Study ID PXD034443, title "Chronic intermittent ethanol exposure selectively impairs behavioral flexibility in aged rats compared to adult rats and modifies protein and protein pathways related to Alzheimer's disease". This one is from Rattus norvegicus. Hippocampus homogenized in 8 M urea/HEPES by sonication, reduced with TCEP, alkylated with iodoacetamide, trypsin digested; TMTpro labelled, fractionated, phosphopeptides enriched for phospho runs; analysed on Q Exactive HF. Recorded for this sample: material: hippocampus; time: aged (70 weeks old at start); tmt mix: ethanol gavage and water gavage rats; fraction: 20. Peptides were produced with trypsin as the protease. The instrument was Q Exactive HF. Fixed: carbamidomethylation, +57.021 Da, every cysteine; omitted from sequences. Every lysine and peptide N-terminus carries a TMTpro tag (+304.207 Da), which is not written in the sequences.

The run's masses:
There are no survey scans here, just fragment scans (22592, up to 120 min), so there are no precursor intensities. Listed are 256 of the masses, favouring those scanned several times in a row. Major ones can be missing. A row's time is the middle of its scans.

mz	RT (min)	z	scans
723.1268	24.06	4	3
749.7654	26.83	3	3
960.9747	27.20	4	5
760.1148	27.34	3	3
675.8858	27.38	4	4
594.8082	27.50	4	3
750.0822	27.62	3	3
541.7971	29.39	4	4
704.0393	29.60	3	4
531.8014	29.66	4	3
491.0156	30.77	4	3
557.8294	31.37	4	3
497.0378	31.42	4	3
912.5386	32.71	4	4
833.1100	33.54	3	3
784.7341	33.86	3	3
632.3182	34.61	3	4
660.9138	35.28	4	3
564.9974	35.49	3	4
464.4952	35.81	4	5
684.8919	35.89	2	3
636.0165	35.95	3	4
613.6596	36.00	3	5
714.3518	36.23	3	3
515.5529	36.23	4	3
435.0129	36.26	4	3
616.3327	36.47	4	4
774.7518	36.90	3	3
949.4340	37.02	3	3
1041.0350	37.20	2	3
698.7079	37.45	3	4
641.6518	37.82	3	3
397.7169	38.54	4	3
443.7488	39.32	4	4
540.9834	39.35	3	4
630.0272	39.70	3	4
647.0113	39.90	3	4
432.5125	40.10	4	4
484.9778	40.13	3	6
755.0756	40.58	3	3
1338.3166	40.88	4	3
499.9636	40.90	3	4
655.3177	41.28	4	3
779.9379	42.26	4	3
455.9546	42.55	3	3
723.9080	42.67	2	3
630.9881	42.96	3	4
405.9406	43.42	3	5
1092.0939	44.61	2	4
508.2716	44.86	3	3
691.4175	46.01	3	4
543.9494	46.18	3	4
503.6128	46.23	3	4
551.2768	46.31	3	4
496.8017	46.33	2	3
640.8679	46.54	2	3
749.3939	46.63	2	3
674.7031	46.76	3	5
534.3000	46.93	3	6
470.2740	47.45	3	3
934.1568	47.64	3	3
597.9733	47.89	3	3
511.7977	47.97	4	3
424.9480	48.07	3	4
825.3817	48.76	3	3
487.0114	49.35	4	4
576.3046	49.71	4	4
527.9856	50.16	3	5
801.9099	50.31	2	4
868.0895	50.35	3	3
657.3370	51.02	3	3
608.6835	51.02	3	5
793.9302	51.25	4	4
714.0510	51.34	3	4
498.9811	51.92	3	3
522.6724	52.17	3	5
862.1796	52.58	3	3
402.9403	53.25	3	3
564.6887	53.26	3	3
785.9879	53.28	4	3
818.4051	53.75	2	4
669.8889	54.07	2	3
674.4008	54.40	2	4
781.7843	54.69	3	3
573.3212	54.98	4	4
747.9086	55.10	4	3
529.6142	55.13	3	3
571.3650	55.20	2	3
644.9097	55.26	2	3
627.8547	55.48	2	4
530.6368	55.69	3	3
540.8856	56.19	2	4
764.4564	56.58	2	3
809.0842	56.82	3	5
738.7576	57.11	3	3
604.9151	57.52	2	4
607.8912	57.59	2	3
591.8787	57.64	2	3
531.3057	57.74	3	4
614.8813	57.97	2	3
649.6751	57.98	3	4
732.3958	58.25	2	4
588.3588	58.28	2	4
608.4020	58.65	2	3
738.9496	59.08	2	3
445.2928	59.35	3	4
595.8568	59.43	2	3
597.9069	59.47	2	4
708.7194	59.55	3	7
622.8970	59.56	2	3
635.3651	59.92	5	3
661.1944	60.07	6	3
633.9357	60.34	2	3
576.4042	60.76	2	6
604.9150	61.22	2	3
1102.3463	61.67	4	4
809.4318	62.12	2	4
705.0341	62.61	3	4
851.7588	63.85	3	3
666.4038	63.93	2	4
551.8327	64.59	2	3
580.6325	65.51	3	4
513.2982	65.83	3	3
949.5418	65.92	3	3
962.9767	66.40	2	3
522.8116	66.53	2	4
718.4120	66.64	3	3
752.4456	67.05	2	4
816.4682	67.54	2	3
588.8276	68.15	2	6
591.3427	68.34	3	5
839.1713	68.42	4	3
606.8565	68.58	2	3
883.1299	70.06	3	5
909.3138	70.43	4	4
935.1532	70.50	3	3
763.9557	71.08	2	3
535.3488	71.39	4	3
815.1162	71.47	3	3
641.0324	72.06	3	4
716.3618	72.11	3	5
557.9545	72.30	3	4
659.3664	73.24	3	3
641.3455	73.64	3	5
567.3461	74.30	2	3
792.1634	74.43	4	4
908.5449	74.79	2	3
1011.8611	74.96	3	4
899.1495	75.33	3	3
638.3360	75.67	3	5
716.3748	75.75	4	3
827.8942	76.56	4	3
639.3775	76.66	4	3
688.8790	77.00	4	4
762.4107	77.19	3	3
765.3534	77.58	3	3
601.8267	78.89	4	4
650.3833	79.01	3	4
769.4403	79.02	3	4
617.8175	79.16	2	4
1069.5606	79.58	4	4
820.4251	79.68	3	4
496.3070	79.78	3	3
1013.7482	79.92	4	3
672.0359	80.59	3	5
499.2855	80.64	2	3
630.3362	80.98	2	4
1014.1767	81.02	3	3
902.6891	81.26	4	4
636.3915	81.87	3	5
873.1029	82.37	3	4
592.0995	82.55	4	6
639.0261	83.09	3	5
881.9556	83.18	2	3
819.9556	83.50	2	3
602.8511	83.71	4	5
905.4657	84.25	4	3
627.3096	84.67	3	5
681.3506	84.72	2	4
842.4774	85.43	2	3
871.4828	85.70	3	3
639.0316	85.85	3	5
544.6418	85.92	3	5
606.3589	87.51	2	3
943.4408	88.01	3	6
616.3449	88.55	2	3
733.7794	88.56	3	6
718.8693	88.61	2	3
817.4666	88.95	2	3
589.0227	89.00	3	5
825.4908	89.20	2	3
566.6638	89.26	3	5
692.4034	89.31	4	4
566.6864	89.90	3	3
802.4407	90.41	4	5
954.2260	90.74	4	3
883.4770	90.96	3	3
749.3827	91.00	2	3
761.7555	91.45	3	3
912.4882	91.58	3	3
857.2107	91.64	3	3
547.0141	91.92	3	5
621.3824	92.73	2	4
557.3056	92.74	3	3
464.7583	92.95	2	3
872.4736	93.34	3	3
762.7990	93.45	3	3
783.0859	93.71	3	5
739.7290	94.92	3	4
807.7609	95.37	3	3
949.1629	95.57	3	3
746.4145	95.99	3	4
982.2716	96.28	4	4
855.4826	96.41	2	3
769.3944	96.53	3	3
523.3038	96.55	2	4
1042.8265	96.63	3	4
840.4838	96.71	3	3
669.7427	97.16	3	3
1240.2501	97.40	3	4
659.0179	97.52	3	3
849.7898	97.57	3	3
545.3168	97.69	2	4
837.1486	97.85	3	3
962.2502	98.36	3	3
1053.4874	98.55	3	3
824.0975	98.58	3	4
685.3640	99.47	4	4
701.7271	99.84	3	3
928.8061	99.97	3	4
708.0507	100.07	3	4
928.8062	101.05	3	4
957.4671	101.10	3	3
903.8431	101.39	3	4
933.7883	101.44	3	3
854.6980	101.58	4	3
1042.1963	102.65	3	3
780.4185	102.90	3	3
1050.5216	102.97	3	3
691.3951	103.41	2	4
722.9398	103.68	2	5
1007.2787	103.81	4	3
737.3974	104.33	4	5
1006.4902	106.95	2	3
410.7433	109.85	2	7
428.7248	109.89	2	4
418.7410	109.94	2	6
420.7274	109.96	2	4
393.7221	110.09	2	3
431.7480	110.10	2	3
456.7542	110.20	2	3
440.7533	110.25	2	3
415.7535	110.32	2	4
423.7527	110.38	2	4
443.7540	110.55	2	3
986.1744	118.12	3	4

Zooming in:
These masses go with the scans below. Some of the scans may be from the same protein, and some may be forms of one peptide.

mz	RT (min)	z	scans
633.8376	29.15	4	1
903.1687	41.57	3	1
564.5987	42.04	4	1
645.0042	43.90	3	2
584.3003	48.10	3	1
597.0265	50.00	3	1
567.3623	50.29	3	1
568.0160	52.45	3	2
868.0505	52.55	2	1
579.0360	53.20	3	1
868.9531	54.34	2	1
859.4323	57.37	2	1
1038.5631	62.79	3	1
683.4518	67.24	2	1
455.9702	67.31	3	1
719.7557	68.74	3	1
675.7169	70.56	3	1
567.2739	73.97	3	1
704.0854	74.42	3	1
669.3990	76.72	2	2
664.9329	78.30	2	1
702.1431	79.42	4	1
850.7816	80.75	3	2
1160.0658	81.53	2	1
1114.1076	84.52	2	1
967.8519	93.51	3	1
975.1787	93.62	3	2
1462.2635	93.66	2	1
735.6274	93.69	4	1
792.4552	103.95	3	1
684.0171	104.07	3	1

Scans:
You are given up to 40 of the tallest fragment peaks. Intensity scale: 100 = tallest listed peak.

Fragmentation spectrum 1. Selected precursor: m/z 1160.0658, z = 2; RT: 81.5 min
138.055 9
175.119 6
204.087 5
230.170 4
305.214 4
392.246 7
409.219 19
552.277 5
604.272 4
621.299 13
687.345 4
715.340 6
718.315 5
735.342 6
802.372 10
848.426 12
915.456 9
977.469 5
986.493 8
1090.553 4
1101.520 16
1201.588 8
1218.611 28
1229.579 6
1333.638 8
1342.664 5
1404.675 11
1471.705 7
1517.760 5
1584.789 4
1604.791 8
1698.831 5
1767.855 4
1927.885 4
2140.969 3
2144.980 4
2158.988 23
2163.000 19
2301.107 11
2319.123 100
Peak identities:
- y1 +R, 175.119
- y3 +FS, 409.219
- y5 +PD, 621.299
- y6 +N, 735.342
- y7 +L, 848.426
- y8 +E, 977.469
- y9 +L, 1090.553
- y10 +Q, 1218.611
- y11 +D, 1333.638
- y12 +A, 1404.675
- y13 +L, 1517.760
- y14 +S, 1604.791
- y15 +Y, 1767.855
- y16 +C, 1927.885
- b1 +S, 392.246
- b2 +C, 552.277
- b3 +Y, 715.340
- b4 +S, 802.372
- b5 +L, 915.456
- b6 +A, 986.493
- b7 +D, 1101.520
- b8 +Q, 1229.579
- b9 +L, 1342.664
- b10 +E, 1471.705
- b11 +L, 1584.789
- b12 +N, 1698.831
- y5-NH3, 604.272
- y6-NH3, 718.315
- y10-NH3, 1201.588
- a3, 687.345
- precursor, 2319.123
- cleaved tag, 305.214
Interpretation: SCYSLADQLELNPDFSR, almost certain

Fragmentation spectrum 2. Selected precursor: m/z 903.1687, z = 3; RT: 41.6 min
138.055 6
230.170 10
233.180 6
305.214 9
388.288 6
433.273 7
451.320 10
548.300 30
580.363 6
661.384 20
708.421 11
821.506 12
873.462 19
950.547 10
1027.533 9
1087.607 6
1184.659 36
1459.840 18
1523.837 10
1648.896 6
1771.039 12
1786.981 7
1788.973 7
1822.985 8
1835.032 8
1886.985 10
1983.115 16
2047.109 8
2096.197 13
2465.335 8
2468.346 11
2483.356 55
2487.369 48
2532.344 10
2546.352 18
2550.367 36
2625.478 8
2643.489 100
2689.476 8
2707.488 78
Peak identities:
- y1 +K, 451.320
- y2 +E, 580.363
- y3 +Q, 708.421
- y4 +I, 821.506
- y5 +E, 950.547
- y6 +H, 1087.607
- y7 +P, 1184.659
- y10 +AM[Oxidation]K, 1835.032
- y12 +PD, 2047.109
- b1 +Q, 433.273
- b2 +D, 548.300
- b3 +L, 661.384
- b5 +PD, 873.462
- b8 +AM[Oxidation]K, 1523.837
- b11 +PHE, 1886.985
- y10-CH4SO, 1771.039
- y12-CH4SO, 1983.115
- y13-CH4SO, 2096.197
- b7-CH4SO, 1027.533
- b8-CH4SO, 1459.840
- b11-CH4SO, 1822.985
- precursor, 2707.488
- cleaved tag, 305.214
Interpretation: QDLPDAM[Oxidation]KPHEIQEK, almost certain

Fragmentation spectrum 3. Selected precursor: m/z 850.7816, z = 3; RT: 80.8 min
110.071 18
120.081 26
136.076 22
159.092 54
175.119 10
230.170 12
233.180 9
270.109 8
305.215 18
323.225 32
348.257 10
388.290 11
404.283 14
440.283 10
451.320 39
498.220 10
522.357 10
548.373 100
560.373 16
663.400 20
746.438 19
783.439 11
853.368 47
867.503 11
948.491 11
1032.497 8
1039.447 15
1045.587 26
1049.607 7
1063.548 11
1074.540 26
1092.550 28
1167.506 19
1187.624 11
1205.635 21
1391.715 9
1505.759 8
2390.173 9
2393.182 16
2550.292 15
Peak identities:
- y1 +K, 451.320
- y2 +P, 548.373
- y3 +D, 663.400
- y7, 1045.587
- b1 +V, 404.283
- b3 +GV, 560.373
- b5 +GE, 746.438
- b7 +SD, 948.491
- b9 +GS, 1092.550
- b10 +I, 1205.635
- b11 +W, 1391.715
- b12 +N, 1505.759
- b9-H2O, 1074.540
- b10-H2O, 1187.624
- internal PDG, 270.109
- internal PDGID, 498.220
- immonium W, 159.092
- cleaved tag, 305.215
Interpretation: VGVGESDGSIWNPDGIDPK, almost certain

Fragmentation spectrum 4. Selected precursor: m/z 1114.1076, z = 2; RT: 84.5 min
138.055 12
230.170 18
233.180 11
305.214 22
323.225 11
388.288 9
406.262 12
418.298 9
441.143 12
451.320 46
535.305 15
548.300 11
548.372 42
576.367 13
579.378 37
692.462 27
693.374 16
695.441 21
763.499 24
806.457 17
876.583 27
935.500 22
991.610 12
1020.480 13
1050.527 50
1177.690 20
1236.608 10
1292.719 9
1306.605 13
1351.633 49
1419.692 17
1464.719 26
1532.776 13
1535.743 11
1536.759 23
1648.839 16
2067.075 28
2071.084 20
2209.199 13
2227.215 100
Peak identities:
- y1 +K, 451.320
- y2 +Q, 579.378
- y3 +I, 692.462
- y4 +A, 763.499
- y5 +L, 876.583
- y6 +D, 991.610
- y7 +W, 1177.690
- y8 +D, 1292.719
- b1 +T, 406.262
- b2 +E, 535.305
- b4 +GT, 693.374
- b5 +L, 806.457
- b6 +E, 935.500
- b7 +D, 1050.527
- b8 +W, 1236.608
- b9 +D, 1351.633
- b10 +L, 1464.719
- b11 +A, 1535.743
- b12 +I, 1648.839
- precursor, 2227.215
- cleaved tag, 305.214
Interpretation: TEGTLEDWDLAIQK, almost certain

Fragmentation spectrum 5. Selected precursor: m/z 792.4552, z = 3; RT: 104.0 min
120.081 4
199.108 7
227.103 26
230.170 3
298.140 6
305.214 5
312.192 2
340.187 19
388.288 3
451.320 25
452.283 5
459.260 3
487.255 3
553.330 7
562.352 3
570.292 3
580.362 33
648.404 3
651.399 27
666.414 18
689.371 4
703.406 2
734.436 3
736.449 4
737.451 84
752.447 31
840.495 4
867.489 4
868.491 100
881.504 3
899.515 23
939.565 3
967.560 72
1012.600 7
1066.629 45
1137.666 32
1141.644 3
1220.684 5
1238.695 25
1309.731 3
Peak identities:
- y1 +K, 451.320
- y2 +E, 580.362
- y3 +A, 651.399
- y4 +T, 752.447
- y5 +F, 899.515
- y6 +L, 1012.600
- y7 +E, 1141.644
- y8 +P, 1238.695
- y9 +A, 1309.731
- b1 +F, 452.283
- b2 +T, 553.330
- b3 +I, 666.414
- b4 +A, 737.451
- b5 +M, 868.491
- b6 +V, 967.560
- b7 +V, 1066.629
- b8 +A, 1137.666
- y2-H2O, 562.352
- y4-H2O, 734.436
- y5-H2O, 881.504
- y8-H2O, 1220.684
- b3-H2O, 648.404
- a5, 840.495
- a6, 939.565
- internal PE-CO, 199.108
- internal PE, 227.103
- internal APE, 298.140
- internal PEL, 340.187
- internal PELF, 487.255
- immonium F, 120.081
- cleaved tag, 305.214
Interpretation: FTIAMVVAPELFTAEK, almost certain

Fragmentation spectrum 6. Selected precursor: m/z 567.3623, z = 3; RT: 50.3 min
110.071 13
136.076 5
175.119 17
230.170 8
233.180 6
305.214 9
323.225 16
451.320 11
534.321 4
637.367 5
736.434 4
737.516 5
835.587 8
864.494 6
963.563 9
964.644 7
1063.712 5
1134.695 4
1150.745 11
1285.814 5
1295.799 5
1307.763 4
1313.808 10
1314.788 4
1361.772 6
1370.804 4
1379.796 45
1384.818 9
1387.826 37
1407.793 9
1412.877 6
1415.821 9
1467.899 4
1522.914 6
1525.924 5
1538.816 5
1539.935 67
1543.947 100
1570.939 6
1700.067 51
Peak identities:
- y1 +R, 175.119
- y5, 637.367
- y6 +V, 736.434
- y7 +Q, 864.494
- y8 +V, 963.563
- b1 +K, 737.516
- b3 +VQ, 964.644
- b4 +V, 1063.712
- b5 +S, 1150.745
- b6 +Y, 1313.808
- b7 +V, 1412.877
- b6-H2O, 1295.799
- a6, 1285.814
- precursor, 1700.067
- immonium Y, 136.076
- cleaved tag, 305.214
Interpretation: KVQVSYVIR, almost certain

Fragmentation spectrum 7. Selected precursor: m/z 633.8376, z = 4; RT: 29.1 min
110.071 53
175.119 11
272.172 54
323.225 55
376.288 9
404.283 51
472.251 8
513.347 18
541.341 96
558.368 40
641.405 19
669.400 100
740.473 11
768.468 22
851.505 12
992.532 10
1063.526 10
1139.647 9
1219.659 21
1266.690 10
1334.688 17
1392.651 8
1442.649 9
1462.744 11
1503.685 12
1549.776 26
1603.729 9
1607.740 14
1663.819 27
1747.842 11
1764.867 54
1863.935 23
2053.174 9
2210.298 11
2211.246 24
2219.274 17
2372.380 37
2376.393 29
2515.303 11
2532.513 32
Peak identities: nothing assigned
Interpretation: unassigned

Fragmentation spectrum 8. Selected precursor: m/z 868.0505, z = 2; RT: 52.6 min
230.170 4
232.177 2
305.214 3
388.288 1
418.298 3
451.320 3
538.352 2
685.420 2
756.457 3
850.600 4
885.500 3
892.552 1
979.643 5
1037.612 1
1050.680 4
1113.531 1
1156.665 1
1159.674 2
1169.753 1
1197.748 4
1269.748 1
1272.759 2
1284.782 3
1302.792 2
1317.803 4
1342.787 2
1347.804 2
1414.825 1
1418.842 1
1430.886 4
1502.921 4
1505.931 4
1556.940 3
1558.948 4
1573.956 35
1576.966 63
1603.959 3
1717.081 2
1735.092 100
Peak identities:
- y1 +K, 451.320
- y2 +S, 538.352
- y3 +F, 685.420
- y4 +A, 756.457
- y5 +E, 885.500
- y6 +K, 1317.803
- b1 +L, 418.298
- b2 +K, 850.600
- b3 +E, 979.643
- b4 +A, 1050.680
- b5 +F, 1197.748
- b6 +S, 1284.782
- a5, 1169.753
- precursor, 1735.092
- cleaved tag, 305.214
Interpretation: LKEAFSK, highly likely

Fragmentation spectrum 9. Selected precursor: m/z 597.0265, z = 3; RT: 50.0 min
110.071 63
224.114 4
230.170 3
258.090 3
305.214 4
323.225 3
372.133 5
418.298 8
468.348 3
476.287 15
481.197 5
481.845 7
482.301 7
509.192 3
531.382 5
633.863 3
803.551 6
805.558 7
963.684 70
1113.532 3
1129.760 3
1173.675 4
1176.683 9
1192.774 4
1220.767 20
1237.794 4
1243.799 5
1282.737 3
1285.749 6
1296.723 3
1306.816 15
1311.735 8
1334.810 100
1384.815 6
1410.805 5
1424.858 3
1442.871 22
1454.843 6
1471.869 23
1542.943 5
Peak identities:
- b1 +I, 418.298
- b2 +I, 531.382
- b3 +K, 963.684
- b5 +PC, 1220.767
- b6 +N, 1334.810
- b7 +H, 1471.869
- b7-NH3, 1454.843
- a5, 1192.774
- a6, 1306.816
- internal PC, 258.090
- internal PCN, 372.133
- internal PCNH, 509.192
- immonium H, 110.071
- cleaved tag, 305.214
Interpretation: IIKPCNHVLS, highly likely

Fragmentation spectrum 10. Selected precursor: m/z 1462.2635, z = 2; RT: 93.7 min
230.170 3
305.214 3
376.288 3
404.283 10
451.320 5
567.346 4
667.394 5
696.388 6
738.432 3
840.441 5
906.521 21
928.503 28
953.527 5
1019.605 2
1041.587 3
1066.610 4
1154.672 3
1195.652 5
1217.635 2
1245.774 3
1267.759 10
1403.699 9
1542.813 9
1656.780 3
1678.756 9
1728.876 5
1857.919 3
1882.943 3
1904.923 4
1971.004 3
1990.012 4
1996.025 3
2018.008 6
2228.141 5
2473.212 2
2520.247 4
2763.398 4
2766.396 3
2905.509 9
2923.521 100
Peak identities:
- y1 +K, 451.320
- y3 +SE, 667.394
- y4 +A, 738.432
- y6 +PA, 906.521
- y7 +I, 1019.605
- y9 +IL, 1245.774
- y11 +CD[Cation:Na], 1542.813
- y13 +AD, 1728.876
- y14 +E, 1857.919
- y15 +L, 1971.004
- y18 +GSI, 2228.141
- y20 +YE, 2520.247
- b1 +V, 404.283
- b2 +Y, 567.346
- b3 +E, 696.388
- b5 +GS, 840.441
- b6 +I, 953.527
- b7 +L, 1066.610
- b8 +E, 1195.652
- b12, 1678.756
- b14 +IL, 1904.923
- b15 +I, 2018.008
- b20, 2473.212
- a1, 376.288
- a15, 1990.012
- precursor, 2923.521
- cleaved tag, 305.214
Interpretation: VYEGSILEADCDILIPAASEK + a sodium ion in place of a proton (+21.982 Da) (site open), highly likely

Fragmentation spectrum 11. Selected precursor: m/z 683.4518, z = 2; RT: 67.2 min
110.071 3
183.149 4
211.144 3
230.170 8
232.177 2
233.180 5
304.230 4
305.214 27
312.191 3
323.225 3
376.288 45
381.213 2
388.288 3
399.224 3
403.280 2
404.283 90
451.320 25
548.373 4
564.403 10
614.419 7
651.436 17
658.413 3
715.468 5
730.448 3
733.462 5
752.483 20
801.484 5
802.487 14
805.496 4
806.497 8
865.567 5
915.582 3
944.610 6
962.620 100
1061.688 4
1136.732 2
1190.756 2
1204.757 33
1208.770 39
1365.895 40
Peak identities:
- y1 +K, 451.320
- y2 +L, 564.403
- y3 +S, 651.436
- y4 +T, 752.483
- y5 +L, 865.567
- y6 +P, 962.620
- b1 +V, 404.283
- b3 +PL, 614.419
- b4 +T, 715.468
- b6 +SL, 915.582
- y6-H2O, 944.610
- a1, 376.288
- precursor, 1365.895
- internal PL-CO, 183.149
- internal PL, 211.144
- internal PLT, 312.191
- internal PLTS, 399.224
- cleaved tag, 305.214
Interpretation: VPLTSLK, almost certain

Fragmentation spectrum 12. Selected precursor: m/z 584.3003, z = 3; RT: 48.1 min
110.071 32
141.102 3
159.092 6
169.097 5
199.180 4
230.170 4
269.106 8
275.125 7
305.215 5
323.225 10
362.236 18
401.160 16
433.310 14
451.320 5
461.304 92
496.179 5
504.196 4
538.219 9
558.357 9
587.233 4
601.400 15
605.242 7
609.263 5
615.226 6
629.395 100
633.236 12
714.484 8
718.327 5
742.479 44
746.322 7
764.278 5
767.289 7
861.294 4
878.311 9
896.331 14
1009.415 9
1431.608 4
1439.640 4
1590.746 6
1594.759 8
Peak identities:
- y3 +HMN, 401.160
- y4 +H, 538.219
- y6 +ND, 767.289
- y7 +E, 896.331
- y8 +I, 1009.415
- b1 +G, 362.236
- b2 +V, 461.304
- b3 +P, 558.357
- b4 +A, 629.395
- b5 +L, 742.479
- a2, 433.310
- a4, 601.400
- a5, 714.484
- internal PA-CO, 141.102
- internal PA, 169.097
- internal HM, 269.106
- internal HH, 275.125
- internal ENDH, 496.179
- internal NDHH, 504.196
- immonium H, 110.071
- cleaved tag, 305.215
Interpretation: GVPALIENDHHMN, almost certain

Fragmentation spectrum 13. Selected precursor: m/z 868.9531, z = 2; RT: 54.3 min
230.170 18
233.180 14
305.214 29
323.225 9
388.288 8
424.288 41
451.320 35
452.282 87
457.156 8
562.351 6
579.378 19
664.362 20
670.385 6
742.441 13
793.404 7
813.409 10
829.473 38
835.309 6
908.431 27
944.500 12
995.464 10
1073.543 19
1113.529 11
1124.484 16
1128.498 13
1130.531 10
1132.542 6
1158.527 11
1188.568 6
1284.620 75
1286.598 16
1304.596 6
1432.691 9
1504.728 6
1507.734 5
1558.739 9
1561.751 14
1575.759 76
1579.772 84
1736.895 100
Peak identities:
- y1 +K, 451.320
- y2 +Q, 579.378
- y3 +Y, 742.441
- y4 +S, 829.473
- y5 +D, 944.500
- y6 +E, 1073.543
- y7 +D, 1188.568
- b1 +F, 452.282
- b3 +PD, 664.362
- b4 +E, 793.404
- b5 +D, 908.431
- b6 +S, 995.464
- b7 +Y, 1158.527
- y2-NH3, 562.351
- a1, 424.288
- a7, 1130.531
- precursor, 1736.895
- internal PDED, 457.156
- cleaved tag, 305.214
Interpretation: FPDEDSYQK, almost certain

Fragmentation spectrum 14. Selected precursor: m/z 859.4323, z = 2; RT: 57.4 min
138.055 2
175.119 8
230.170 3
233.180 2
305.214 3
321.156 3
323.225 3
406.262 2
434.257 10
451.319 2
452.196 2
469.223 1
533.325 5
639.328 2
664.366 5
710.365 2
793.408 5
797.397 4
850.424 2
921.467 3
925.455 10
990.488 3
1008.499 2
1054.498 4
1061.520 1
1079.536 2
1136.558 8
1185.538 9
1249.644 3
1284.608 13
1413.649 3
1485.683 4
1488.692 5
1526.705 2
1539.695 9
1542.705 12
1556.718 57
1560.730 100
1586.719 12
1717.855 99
Peak identities:
- y1 +R, 175.119
- y3 +MY, 469.223
- y5 +GI, 639.328
- y6 +A, 710.365
- y7 +S, 797.397
- y8 +Q, 925.455
- y9 +E, 1054.498
- y10 +M, 1185.538
- y11 +V, 1284.608
- b1 +E, 434.257
- b2 +V, 533.325
- b3 +M, 664.366
- b4 +E, 793.408
- b5 +Q, 921.467
- b6 +S, 1008.499
- b7 +A, 1079.536
- b8 +G, 1136.558
- b9 +I, 1249.644
- y2-NH3, 321.156
- y3-NH3, 452.196
- b6-H2O, 990.488
- b7-H2O, 1061.520
- b11-NH3, 1526.705
- a1, 406.262
- precursor-H2O 2+, 850.424
- precursor, 1717.855
- cleaved tag, 305.214
Interpretation: EVMEQSAGIMYR, almost certain

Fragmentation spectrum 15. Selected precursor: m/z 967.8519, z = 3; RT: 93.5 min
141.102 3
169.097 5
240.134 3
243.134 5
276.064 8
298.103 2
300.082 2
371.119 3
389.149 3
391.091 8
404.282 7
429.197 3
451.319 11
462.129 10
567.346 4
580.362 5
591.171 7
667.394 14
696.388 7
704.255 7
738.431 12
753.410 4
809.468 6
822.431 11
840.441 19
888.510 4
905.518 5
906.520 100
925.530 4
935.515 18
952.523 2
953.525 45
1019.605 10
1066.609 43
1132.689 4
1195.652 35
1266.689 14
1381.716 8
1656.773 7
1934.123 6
Compared with scan 10, this peptide measures about 21.98 Da lighter. Recurring here: that scan's b6, b7, b8, y1, y3, y4, y6 and y7. Moved by the same mass: scan 10's b12 to 1656.773.
Peak identities:
- y1 +K, 451.319
- y2 +E, 580.362
- y3 +S, 667.394
- y4 +A, 738.431
- y5 +A, 809.468
- y6 +P, 906.520
- y7 +I, 1019.605
- y8 +L, 1132.689
- b1 +V, 404.282
- b2 +Y, 567.346
- b3 +E, 696.388
- b4 +G, 753.410
- b5 +S, 840.441
- b6 +I, 953.525
- b7 +L, 1066.609
- b8 +E, 1195.652
- b9 +A, 1266.689
- b10 +D, 1381.716
- b12 +CD, 1656.773
- y6-H2O, 888.510
- b5-H2O, 822.431
- b6-H2O, 935.515
- a6, 925.530
- internal PA-CO, 141.102
- internal PA, 169.097
- internal PAA, 240.134
- internal LE, 243.134
- internal DC, 276.064
- internal CDI, 389.149
- internal DCD, 391.091
- internal LEAD, 429.197
- internal ADCD, 462.129
Interpretation: VYEGSILEADCDILIPAASEK, almost certain

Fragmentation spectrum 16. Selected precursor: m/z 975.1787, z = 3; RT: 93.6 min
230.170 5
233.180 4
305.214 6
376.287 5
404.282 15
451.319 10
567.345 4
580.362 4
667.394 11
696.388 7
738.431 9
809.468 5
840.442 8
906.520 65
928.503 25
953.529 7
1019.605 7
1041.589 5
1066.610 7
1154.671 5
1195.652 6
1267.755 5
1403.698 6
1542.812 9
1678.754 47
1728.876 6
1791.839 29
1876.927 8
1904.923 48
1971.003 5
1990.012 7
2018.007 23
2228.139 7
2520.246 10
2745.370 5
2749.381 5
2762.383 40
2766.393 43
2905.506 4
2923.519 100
Same neutral mass as scan 10, in a different charge state and at about the same time. A modification may sit on another residue here, which would move the fragments between the two sites. The peaks in common include that scan's y3, y4, y6, y7, y13, y15, y18 and y20.
Peak identities:
- y1 +K, 451.319
- y2 +E, 580.362
- y3 +S, 667.394
- y4 +A, 738.431
- y5 +A, 809.468
- y6 +P, 906.520
- y7 +I, 1019.605
- y13, 1728.876
- y15 +LE, 1971.003
- y18 +GSI, 2228.139
- y20 +YE, 2520.246
- b1 +V, 404.282
- b2 +Y, 567.345
- b3 +E, 696.388
- b5 +GS, 840.442
- b6 +I, 953.529
- b7 +L, 1066.610
- b8 +E, 1195.652
- b10 +AD[Cation:Na], 1403.698
- b12 +CD, 1678.754
- b13 +I, 1791.839
- b14 +L, 1904.923
- b15 +I, 2018.007
- a1, 376.287
- a14, 1876.927
- a15, 1990.012
- precursor, 2923.519
- cleaved tag, 305.214
Interpretation: VYEGSILEADCDILIPAASEK plus a sodium ion in place of a proton (+21.982 Da), site not determined, highly likely

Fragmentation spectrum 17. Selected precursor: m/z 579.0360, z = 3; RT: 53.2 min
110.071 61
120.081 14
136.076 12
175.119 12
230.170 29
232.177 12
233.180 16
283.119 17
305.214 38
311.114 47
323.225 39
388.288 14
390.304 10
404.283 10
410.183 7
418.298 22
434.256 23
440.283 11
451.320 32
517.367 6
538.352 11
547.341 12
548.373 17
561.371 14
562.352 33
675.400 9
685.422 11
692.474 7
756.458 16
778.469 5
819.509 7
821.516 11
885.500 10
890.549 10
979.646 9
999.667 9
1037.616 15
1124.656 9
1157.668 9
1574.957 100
Same neutral mass as scan 8, in a different charge state. The peaks in common include that scan's b1, b3, y1, y2, y3, y4 and y5.
Peak identities:
- y1 +K, 451.320
- y2 +S, 538.352
- y3 +F, 685.422
- y4 +A, 756.458
- y5 +E, 885.500
- b1 +L, 418.298
- b3 +KE, 979.646
- a1, 390.304
- immonium F, 120.081
- cleaved tag, 305.214
Interpretation: LKEAFSK, almost certain

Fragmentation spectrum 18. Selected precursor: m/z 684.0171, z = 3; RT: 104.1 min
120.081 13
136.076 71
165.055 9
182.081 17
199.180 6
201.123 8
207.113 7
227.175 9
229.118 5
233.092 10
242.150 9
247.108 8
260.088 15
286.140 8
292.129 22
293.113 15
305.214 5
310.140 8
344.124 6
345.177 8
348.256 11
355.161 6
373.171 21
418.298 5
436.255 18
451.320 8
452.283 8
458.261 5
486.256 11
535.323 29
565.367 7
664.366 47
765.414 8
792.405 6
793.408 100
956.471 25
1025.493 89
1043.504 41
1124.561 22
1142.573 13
Peak identities:
- y1 +Y, 182.081
- y2 +Q, 310.140
- b1 +M, 436.255
- b2 +V, 535.323
- b3 +E, 664.366
- b4 +E, 793.408
- b5 +Y, 956.471
- b6 +S, 1043.504
- b7 +V, 1142.573
- y2-H2O, 292.129
- y2-NH3, 293.113
- b6-H2O, 1025.493
- b7-H2O, 1124.561
- a4, 765.414
- internal IL-CO, 199.180
- internal LS, 201.123
- internal IL, 227.175
- internal VE, 229.118
- internal LQ, 242.150
- internal SGD, 260.088
- internal GDI, 286.140
- internal LSGD, 373.171
- immonium Y, 136.076
- cleaved tag, 305.214
Interpretation: MVEEYSVLSGDILQY, almost certain

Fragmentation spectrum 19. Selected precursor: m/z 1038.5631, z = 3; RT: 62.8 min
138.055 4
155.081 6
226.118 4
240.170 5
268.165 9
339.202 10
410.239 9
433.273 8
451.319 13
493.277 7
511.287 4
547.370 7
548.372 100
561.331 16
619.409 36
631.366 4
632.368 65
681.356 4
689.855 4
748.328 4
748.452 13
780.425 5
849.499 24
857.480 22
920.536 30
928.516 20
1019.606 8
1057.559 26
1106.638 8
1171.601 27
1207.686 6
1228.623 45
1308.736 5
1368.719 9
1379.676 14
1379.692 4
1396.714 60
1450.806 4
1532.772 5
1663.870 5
Peak identities:
- y1 +K, 451.319
- y2 +P, 548.372
- y3 +A, 619.409
- y4 +E, 748.452
- y5 +T, 849.499
- y6 +A, 920.536
- y7 +V, 1019.606
- y8 +S, 1106.638
- y9 +T, 1207.686
- y10 +T, 1308.736
- y12 +AA, 1450.806
- b1 +Q, 433.273
- b3 +GA, 561.331
- b4 +A, 632.368
- b6 +PQ, 857.480
- b7 +A, 928.516
- b8 +E, 1057.559
- b9 +N, 1171.601
- b10 +G, 1228.623
- b12 +PA, 1396.714
- b15 +PGL, 1663.870
- b12-NH3, 1379.692
- b14-H2O, 1532.772
- a12, 1368.719
- internal GP, 155.081
- internal PQ, 226.118
- internal PGL, 268.165
- internal APGL, 339.202
- internal PGLAA, 410.239
- internal PGLAAT, 511.287
Interpretation: QGAAPQAENGPAPGLAATTSVATEAPK, almost certain

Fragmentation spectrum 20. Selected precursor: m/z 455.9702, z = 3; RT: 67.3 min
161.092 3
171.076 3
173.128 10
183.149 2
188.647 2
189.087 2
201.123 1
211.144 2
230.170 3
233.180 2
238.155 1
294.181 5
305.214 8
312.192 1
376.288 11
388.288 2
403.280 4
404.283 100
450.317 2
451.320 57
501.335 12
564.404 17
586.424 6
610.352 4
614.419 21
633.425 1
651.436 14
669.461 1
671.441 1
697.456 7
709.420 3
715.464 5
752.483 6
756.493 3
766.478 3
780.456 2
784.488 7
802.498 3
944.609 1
Same neutral mass as scan 11, at another charge and at about the same time. Recurring here: that scan's b1, b3, b4, y1, y2, y3 and y4.
Peak identities:
- y1 +K, 451.320
- y2 +L, 564.404
- y3 +S, 651.436
- y4 +T, 752.483
- b1 +V, 404.283
- b2 +P, 501.335
- b3 +L, 614.419
- b4 +T, 715.464
- b5 +S, 802.498
- y3-H2O, 633.425
- y6-H2O, 944.609
- b4-H2O, 697.456
- b5-H2O, 784.488
- a1, 376.288
- a3, 586.424
- internal TS-CO, 161.092
- internal TS-H2O, 171.076
- internal SL-CO, 173.128
- internal PL-CO, 183.149
- internal TS, 189.087
- internal SL, 201.123
- internal PL, 211.144
- internal PLT-H2O, 294.181
- internal PLT, 312.192
- cleaved tag, 305.214
Interpretation: VPLTSLK, almost certain

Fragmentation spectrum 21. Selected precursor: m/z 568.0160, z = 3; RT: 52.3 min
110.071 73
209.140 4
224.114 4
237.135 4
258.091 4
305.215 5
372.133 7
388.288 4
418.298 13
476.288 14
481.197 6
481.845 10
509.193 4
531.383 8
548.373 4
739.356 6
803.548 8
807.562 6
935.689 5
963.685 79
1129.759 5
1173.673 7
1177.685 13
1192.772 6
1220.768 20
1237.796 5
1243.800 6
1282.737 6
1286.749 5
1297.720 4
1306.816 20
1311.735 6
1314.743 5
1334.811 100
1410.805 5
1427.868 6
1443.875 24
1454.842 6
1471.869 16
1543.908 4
Relative to scan 9, the neutral mass is about 87.03 Da lighter. The peaks in common include scan 9's b1, b2, b3, b5, b6 and b7.
Peak identities:
- y6, 739.356
- b1 +I, 418.298
- b2 +I, 531.383
- b3 +K, 963.685
- b5 +PC, 1220.768
- b6 +N, 1334.811
- b7 +H, 1471.869
- b7-NH3, 1454.842
- a3, 935.689
- a5, 1192.772
- a6, 1306.816
- a7, 1443.875
- internal HV-CO, 209.140
- internal HV, 237.135
- internal PC, 258.091
- internal PCN, 372.133
- internal PCNH, 509.193
- immonium H, 110.071
- cleaved tag, 305.215
Interpretation: IIKPCNHVL, almost certain

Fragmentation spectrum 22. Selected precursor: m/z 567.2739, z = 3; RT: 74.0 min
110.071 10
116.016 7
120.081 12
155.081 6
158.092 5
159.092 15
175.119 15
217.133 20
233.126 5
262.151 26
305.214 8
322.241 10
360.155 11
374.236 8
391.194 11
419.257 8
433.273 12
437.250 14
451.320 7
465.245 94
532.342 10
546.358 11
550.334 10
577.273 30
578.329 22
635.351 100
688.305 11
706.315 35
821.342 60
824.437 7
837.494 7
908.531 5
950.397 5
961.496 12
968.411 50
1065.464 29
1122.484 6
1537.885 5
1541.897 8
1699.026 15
Peak identities:
- y1 +R, 175.119
- y2 +S, 262.151
- y3 +E, 391.194
- y4 +W, 577.273
- y5 +E, 706.315
- y6 +D, 821.342
- y7 +F, 968.411
- y8 +P, 1065.464
- y9 +G, 1122.484
- b1 +C, 465.245
- b2 +L, 578.329
- b3 +G, 635.351
- y1-NH3, 158.092
- y5-H2O, 688.305
- y7-H2O, 950.397
- a1, 437.250
- a2, 550.334
- internal GP, 155.081
- internal PFD, 360.155
- immonium F, 120.081
- immonium W, 159.092
- cleaved tag, 305.214
Interpretation: CLGPFDEWESR, almost certain

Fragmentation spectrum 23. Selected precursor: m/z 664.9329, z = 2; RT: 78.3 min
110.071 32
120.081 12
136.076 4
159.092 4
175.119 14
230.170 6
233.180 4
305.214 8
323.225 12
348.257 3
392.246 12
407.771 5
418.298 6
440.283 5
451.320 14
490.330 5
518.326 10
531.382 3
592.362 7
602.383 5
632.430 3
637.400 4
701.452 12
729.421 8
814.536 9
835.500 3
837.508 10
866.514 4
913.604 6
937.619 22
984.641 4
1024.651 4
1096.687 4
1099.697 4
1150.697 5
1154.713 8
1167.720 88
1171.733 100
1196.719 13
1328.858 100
Peak identities:
- y1 +R, 175.119
- y9, 937.619
- b1 +S, 392.246
- b3 +PL, 602.383
- b4 +V, 701.452
- b5 +L, 814.536
- b6 +V, 913.604
- b7 +A, 984.641
- precursor, 1328.858
- cleaved tag, 305.214
Interpretation: SPLVLVAVAR, highly likely

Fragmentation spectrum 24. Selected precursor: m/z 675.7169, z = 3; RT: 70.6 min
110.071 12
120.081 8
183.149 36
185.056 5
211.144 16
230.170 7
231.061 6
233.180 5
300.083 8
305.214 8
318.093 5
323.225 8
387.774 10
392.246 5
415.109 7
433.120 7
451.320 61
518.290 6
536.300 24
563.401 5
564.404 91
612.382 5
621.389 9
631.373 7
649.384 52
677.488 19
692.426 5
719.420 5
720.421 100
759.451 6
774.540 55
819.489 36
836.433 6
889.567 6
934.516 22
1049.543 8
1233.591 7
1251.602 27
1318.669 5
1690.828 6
Peak identities:
- y1 +K, 451.320
- y2 +L, 564.404
- y3 +I, 677.488
- y4 +P, 774.540
- y4 2+, 387.774
- y5 +D, 889.567
- b1 +S, 392.246
- b3 +GS, 536.300
- b4 +L, 649.384
- b5 +A, 720.421
- b6 +V, 819.489
- b7 +D, 934.516
- b8 +N[Deamidated], 1049.543
- b10 +SD, 1251.602
- b3-H2O, 518.290
- b4-H2O, 631.373
- b10-H2O, 1233.591
- a4, 621.389
- a5, 692.426
- internal PI-CO, 183.149
- internal PI, 211.144
- internal DN[Deamidated], 231.061
- internal DN[Deamidated]S-H2O, 300.083
- internal DN[Deamidated]S, 318.093
- internal DN[Deamidated]SD, 433.120
- cleaved tag, 305.214
Interpretation: SGSLAVDN[Deamidated]SDPILK, almost certain

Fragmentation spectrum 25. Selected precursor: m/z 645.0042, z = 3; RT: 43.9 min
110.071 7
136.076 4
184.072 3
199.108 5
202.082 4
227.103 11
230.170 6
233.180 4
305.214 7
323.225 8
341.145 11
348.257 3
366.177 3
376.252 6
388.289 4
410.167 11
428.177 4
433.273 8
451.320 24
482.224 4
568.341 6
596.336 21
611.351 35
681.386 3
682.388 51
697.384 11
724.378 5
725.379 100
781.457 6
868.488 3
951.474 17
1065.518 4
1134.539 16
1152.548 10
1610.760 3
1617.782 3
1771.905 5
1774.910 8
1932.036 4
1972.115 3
Peak identities:
- y1 +K, 451.320
- y2 +C, 611.351
- y3 +A, 682.388
- y4 +V, 781.457
- y5 +S, 868.488
- b1 +A, 376.252
- b2 +G, 433.273
- b3 +Y, 596.336
- b4 +E, 725.379
- b6 +PE, 951.474
- b7 +N, 1065.518
- b8 +S, 1152.548
- b8-H2O, 1134.539
- a1, 348.257
- a3, 568.341
- a4, 697.384
- internal NS-H2O, 184.072
- internal EP-CO, 199.108
- internal NS, 202.082
- internal EP, 227.103
- internal PEN, 341.145
- internal PENS, 428.177
- immonium Y, 136.076
- cleaved tag, 305.214
Interpretation: AGYEPENSVACK, almost certain

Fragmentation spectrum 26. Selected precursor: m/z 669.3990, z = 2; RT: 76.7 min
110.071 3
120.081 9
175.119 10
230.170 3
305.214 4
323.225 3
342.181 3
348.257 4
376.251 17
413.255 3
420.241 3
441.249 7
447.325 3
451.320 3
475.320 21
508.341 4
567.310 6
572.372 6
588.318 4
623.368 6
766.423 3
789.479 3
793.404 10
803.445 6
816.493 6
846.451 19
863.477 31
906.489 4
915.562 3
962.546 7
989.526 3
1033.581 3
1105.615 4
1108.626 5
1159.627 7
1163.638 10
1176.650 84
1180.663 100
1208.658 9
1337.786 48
Peak identities:
- y1 +R, 175.119
- y6, 766.423
- y7 +P, 863.477
- y8 +V, 962.546
- b1 +A, 376.251
- b2 +V, 475.320
- b3 +P, 572.372
- b5 +PF, 816.493
- b6 +V, 915.562
- y7-NH3, 846.451
- a1, 348.257
- a2, 447.325
- precursor, 1337.786
- internal PPF, 342.181
- internal VPPF, 441.249
- internal PPFVF, 588.318
- immonium F, 120.081
- cleaved tag, 305.214
Interpretation: AVPPFVFTR, almost certain

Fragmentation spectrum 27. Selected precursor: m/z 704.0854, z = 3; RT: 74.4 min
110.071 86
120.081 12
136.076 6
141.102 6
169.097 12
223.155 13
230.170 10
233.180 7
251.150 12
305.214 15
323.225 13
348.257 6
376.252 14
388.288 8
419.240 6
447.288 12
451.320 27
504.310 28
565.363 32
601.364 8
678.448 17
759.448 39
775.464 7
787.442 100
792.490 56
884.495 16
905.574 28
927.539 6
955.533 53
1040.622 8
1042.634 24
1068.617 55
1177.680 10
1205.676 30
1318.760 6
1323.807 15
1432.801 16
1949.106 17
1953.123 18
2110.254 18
Peak identities:
- y1 +K, 451.320
- y2 +N, 565.363
- y3 +I, 678.448
- y4 +N, 792.490
- y5 +I, 905.574
- y6 +H, 1042.634
- y9 +PAL, 1323.807
- b1 +A, 376.252
- b2 +A, 447.288
- b3 +G, 504.310
- b4 +P, 601.364
- b5 +W, 787.442
- b6 +P, 884.495
- b7 +A, 955.533
- b8 +L, 1068.617
- b9 +H, 1205.676
- b10 +I, 1318.760
- b11 +N, 1432.801
- y4-NH3, 775.464
- a1, 348.257
- a5, 759.448
- a7, 927.539
- a8, 1040.622
- a9, 1177.680
- precursor, 2110.254
- internal PA-CO, 141.102
- internal PA, 169.097
- internal LH-CO, 223.155
- internal LH, 251.150
- internal PALH, 419.240
- immonium H, 110.071
- cleaved tag, 305.214
Interpretation: AAGPWPALHININK, almost certain

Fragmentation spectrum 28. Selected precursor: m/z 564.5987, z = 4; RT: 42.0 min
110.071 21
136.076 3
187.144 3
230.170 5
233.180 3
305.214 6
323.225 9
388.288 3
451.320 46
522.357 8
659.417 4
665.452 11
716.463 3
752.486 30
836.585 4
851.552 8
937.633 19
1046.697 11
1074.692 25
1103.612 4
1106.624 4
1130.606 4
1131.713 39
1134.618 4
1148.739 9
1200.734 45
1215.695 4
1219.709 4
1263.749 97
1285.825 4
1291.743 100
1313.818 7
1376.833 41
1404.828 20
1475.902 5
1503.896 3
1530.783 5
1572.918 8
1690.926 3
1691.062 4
Peak identities:
- y1 +K, 451.320
- y3 +TI, 665.452
- y4 +S, 752.486
- y5 +V, 851.552
- b2 +KV, 836.585
- b3 +T, 937.633
- b4 +H, 1074.692
- b5 +G, 1131.713
- b6 +C, 1291.743
- b7 +I, 1404.828
- b8 +V, 1503.896
- b9-H2O, 1572.918
- a4, 1046.697
- a6, 1263.749
- a7, 1376.833
- a8, 1475.902
- immonium H, 110.071
- cleaved tag, 305.214
Interpretation: KVTHGCIVSTIK, almost certain

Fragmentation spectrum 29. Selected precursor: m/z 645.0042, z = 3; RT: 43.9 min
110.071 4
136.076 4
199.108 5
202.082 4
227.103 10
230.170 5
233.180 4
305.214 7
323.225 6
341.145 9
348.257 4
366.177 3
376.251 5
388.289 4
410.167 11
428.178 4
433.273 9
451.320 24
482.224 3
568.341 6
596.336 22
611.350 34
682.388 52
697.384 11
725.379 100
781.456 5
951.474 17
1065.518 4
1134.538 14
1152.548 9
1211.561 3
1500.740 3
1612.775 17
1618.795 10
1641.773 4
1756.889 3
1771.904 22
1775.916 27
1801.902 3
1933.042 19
The same precursor as scan 25 and at about the same time. The peaks in common include scan 25's b4, b6, b7, b8, y1, y2, y3 and y4.
Peak identities:
- y1 +K, 451.320
- y2 +C, 611.350
- y3 +A, 682.388
- y4 +V, 781.456
- y10, 1500.740
- b1 +A, 376.251
- b2 +G, 433.273
- b3 +Y, 596.336
- b4 +E, 725.379
- b6 +PE, 951.474
- b7 +N, 1065.518
- b8 +S, 1152.548
- b8-H2O, 1134.538
- a1, 348.257
- a3, 568.341
- a4, 697.384
- internal EP-CO, 199.108
- internal NS, 202.082
- internal EP, 227.103
- internal PEN, 341.145
- internal PENS, 428.178
- immonium Y, 136.076
- cleaved tag, 305.214
Interpretation: AGYEPENSVACK, almost certain

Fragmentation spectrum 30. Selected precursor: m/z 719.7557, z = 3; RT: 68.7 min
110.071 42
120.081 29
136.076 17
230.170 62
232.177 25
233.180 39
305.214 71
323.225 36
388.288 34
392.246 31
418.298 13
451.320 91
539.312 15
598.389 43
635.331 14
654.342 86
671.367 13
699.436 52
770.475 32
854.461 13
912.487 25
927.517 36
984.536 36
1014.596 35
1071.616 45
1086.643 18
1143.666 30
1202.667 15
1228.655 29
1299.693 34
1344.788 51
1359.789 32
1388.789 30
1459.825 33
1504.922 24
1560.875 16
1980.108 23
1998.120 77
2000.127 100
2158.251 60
Peak identities:
- y1 +K, 451.320
- y2 +F, 598.389
- y3 +T, 699.436
- y4 +A, 770.475
- y6 +PF, 1014.596
- y7 +G, 1071.616
- b1 +S, 392.246
- b2 +F, 539.312
- b3 +D, 654.342
- b4 +K, 1086.643
- b5 +G, 1143.666
- immonium F, 120.081
- cleaved tag, 305.214
Interpretation: SFDKGPFATFK, almost certain

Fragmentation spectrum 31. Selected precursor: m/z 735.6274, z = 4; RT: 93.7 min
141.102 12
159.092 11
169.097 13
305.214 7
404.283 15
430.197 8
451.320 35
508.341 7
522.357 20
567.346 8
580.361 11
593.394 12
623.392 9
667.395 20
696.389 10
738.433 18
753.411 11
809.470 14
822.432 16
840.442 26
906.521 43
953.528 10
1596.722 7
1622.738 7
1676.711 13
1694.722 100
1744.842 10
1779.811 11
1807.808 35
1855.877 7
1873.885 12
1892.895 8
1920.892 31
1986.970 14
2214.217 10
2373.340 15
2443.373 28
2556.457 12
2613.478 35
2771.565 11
Relative to scan 15, the neutral mass is about 37.95 Da heavier. Recurring here: scan 15's b5, b6, y1, y2, y3, y4, y5 and y6. Moved by the same mass: that scan's b12 to 1694.722.
Peak identities:
- y1 +K, 451.320
- y2 +E, 580.361
- y3 +S, 667.395
- y4 +A, 738.433
- y5 +A, 809.470
- y6 +P, 906.521
- y9 2+ +ILI, 623.392
- y13, 1744.842
- y14 +E, 1873.885
- y15 +L, 1986.970
- b1 +V, 404.283
- b2 +Y, 567.346
- b3 +E, 696.389
- b4 +G, 753.411
- b5 +S, 840.442
- b6 +I, 953.528
- b12, 1694.722
- b13 +I, 1807.808
- b14 +L, 1920.892
- y14-H2O, 1855.877
- b5-H2O, 822.432
- b12-H2O, 1676.711
- a13, 1779.811
- a14, 1892.895
- internal PA-CO, 141.102
- internal PA, 169.097
- cleaved tag, 305.214
Interpretation: VYEGSILEADCDILIPAASEK + a calcium ion in place of two protons (+37.947 Da) (site open), highly likely

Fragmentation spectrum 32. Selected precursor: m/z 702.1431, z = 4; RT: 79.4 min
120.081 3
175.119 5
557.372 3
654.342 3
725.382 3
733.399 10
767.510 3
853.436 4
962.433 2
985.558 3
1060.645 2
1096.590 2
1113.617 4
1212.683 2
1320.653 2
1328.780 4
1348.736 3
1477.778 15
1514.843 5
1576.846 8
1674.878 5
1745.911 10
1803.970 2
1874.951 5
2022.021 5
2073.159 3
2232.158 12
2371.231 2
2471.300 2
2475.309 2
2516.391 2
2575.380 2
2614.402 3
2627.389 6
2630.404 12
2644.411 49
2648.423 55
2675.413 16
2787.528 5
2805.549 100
Peak identities:
- y1 +R, 175.119
- y6, 733.399
- y11, 1328.780
- y13 +GE, 1514.843
- y14 +C, 1674.878
- y15 +A, 1745.911
- y16 +E, 1874.951
- y17 +F, 2022.021
- y19 +PL, 2232.158
- b6, 1060.645
- b9 +ACG, 1348.736
- b10 +E, 1477.778
- b11 +V, 1576.846
- b13 +VQ, 1803.970
- b15 +IR, 2073.159
- y8-NH3, 985.558
- y9-NH3, 1113.617
- y10-NH3, 1212.683
- y20-NH3, 2371.231
- b2-NH3, 557.372
- b4-NH3, 767.510
- b20-NH3, 2614.402
- precursor, 2805.549
- immonium F, 120.081
Interpretation: LRPLFEACGEVVQIRPIFSNR, almost certain

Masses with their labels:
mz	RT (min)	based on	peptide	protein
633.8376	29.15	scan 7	not assigned	-
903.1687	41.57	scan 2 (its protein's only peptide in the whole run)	QDLPDAM[Oxidation]KPHEIQEK	Arf6 (rests on one peptide)
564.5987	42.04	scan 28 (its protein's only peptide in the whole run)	KVTHGCIVSTIK	a variant or close relative of Slmap (rests on one peptide)
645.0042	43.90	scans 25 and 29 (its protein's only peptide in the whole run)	AGYEPENSVACK	Ephb1 (rests on one peptide)
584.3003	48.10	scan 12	GVPALIENDHHMN	Agl
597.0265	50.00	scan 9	IIKPCNHVLS	Glud1
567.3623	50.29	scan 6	KVQVSYVIR	Wdr48
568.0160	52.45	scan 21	IIKPCNHVL	Glud1
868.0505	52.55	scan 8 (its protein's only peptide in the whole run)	LKEAFSK	Aqp4 (rests on one peptide)
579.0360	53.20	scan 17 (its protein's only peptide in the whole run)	LKEAFSK	Aqp4 (rests on one peptide)
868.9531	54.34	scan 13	FPDEDSYQK	Pacs1
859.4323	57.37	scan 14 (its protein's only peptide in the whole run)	EVMEQSAGIMYR	Lypd1 (rests on one peptide)
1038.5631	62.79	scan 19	QGAAPQAENGPAPGLAATTSVATEAPK	Sart3
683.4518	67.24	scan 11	VPLTSLK	Wdr37
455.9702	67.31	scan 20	VPLTSLK	Wdr37
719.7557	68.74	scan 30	SFDKGPFATFK	Wdr82
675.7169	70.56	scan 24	SGSLAVDN[Deamidated]SDPILK	Agl
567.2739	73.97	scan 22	CLGPFDEWESR	Agl
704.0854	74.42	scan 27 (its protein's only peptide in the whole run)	AAGPWPALHININK	Epb41l4b (rests on one peptide)
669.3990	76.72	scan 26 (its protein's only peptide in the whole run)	AVPPFVFTR	Tusc2l1 (rests on one peptide)
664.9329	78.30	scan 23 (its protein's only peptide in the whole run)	SPLVLVAVAR	Mon1a (rests on one peptide)
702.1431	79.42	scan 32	LRPLFEACGEVVQIRPIFSNR	Sart3
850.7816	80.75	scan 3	VGVGESDGSIWNPDGIDPK	Glud1
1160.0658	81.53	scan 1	SCYSLADQLELNPDFSR	Agl
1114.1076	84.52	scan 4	TEGTLEDWDLAIQK	Sart3
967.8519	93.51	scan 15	VYEGSILEADCDILIPAASEK	Glud1
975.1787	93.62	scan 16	VYEGSILEADCDILIPAASEK with a sodium ion in place of a proton (+21.982 Da) (unlocalised)	Glud1
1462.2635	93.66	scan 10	VYEGSILEADCDILIPAASEK and a sodium ion in place of a proton (+21.982 Da), position not fixed by the fragments	Glud1
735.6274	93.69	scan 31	VYEGSILEADCDILIPAASEK, carrying a calcium ion in place of two protons (+37.947 Da) at an undetermined site	Glud1
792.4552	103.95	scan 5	FTIAMVVAPELFTAEK	Agl
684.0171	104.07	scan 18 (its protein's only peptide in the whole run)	MVEEYSVLSGDILQY	Ttyh3 (rests on one peptide)

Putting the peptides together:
- Scans 1, 5, 12, 22 and 24: 5 peptides of Glycogen debranching enzyme (Agl, A6HVA9). These scans cover residues 136-146, 171-187, 270-282, 876-889 and 1381-1396 of its 1532 residues.
- Scans 3, 9, 10, 15, 16, 21 and 31: 4 peptides of Glutamate dehydrogenase 1, mitochondrial (Glud1, P10860). These scans cover residues 108-117, 328-346 and 366-386 of its 558 residues.
- Scans 4, 19 and 32: 3 peptides of Spliceosome associated factor 3, U4/U6 recycling protein (Sart3, D3ZAS8). These scans cover residues 572-585, 738-758 and 939-965 of its 978 residues.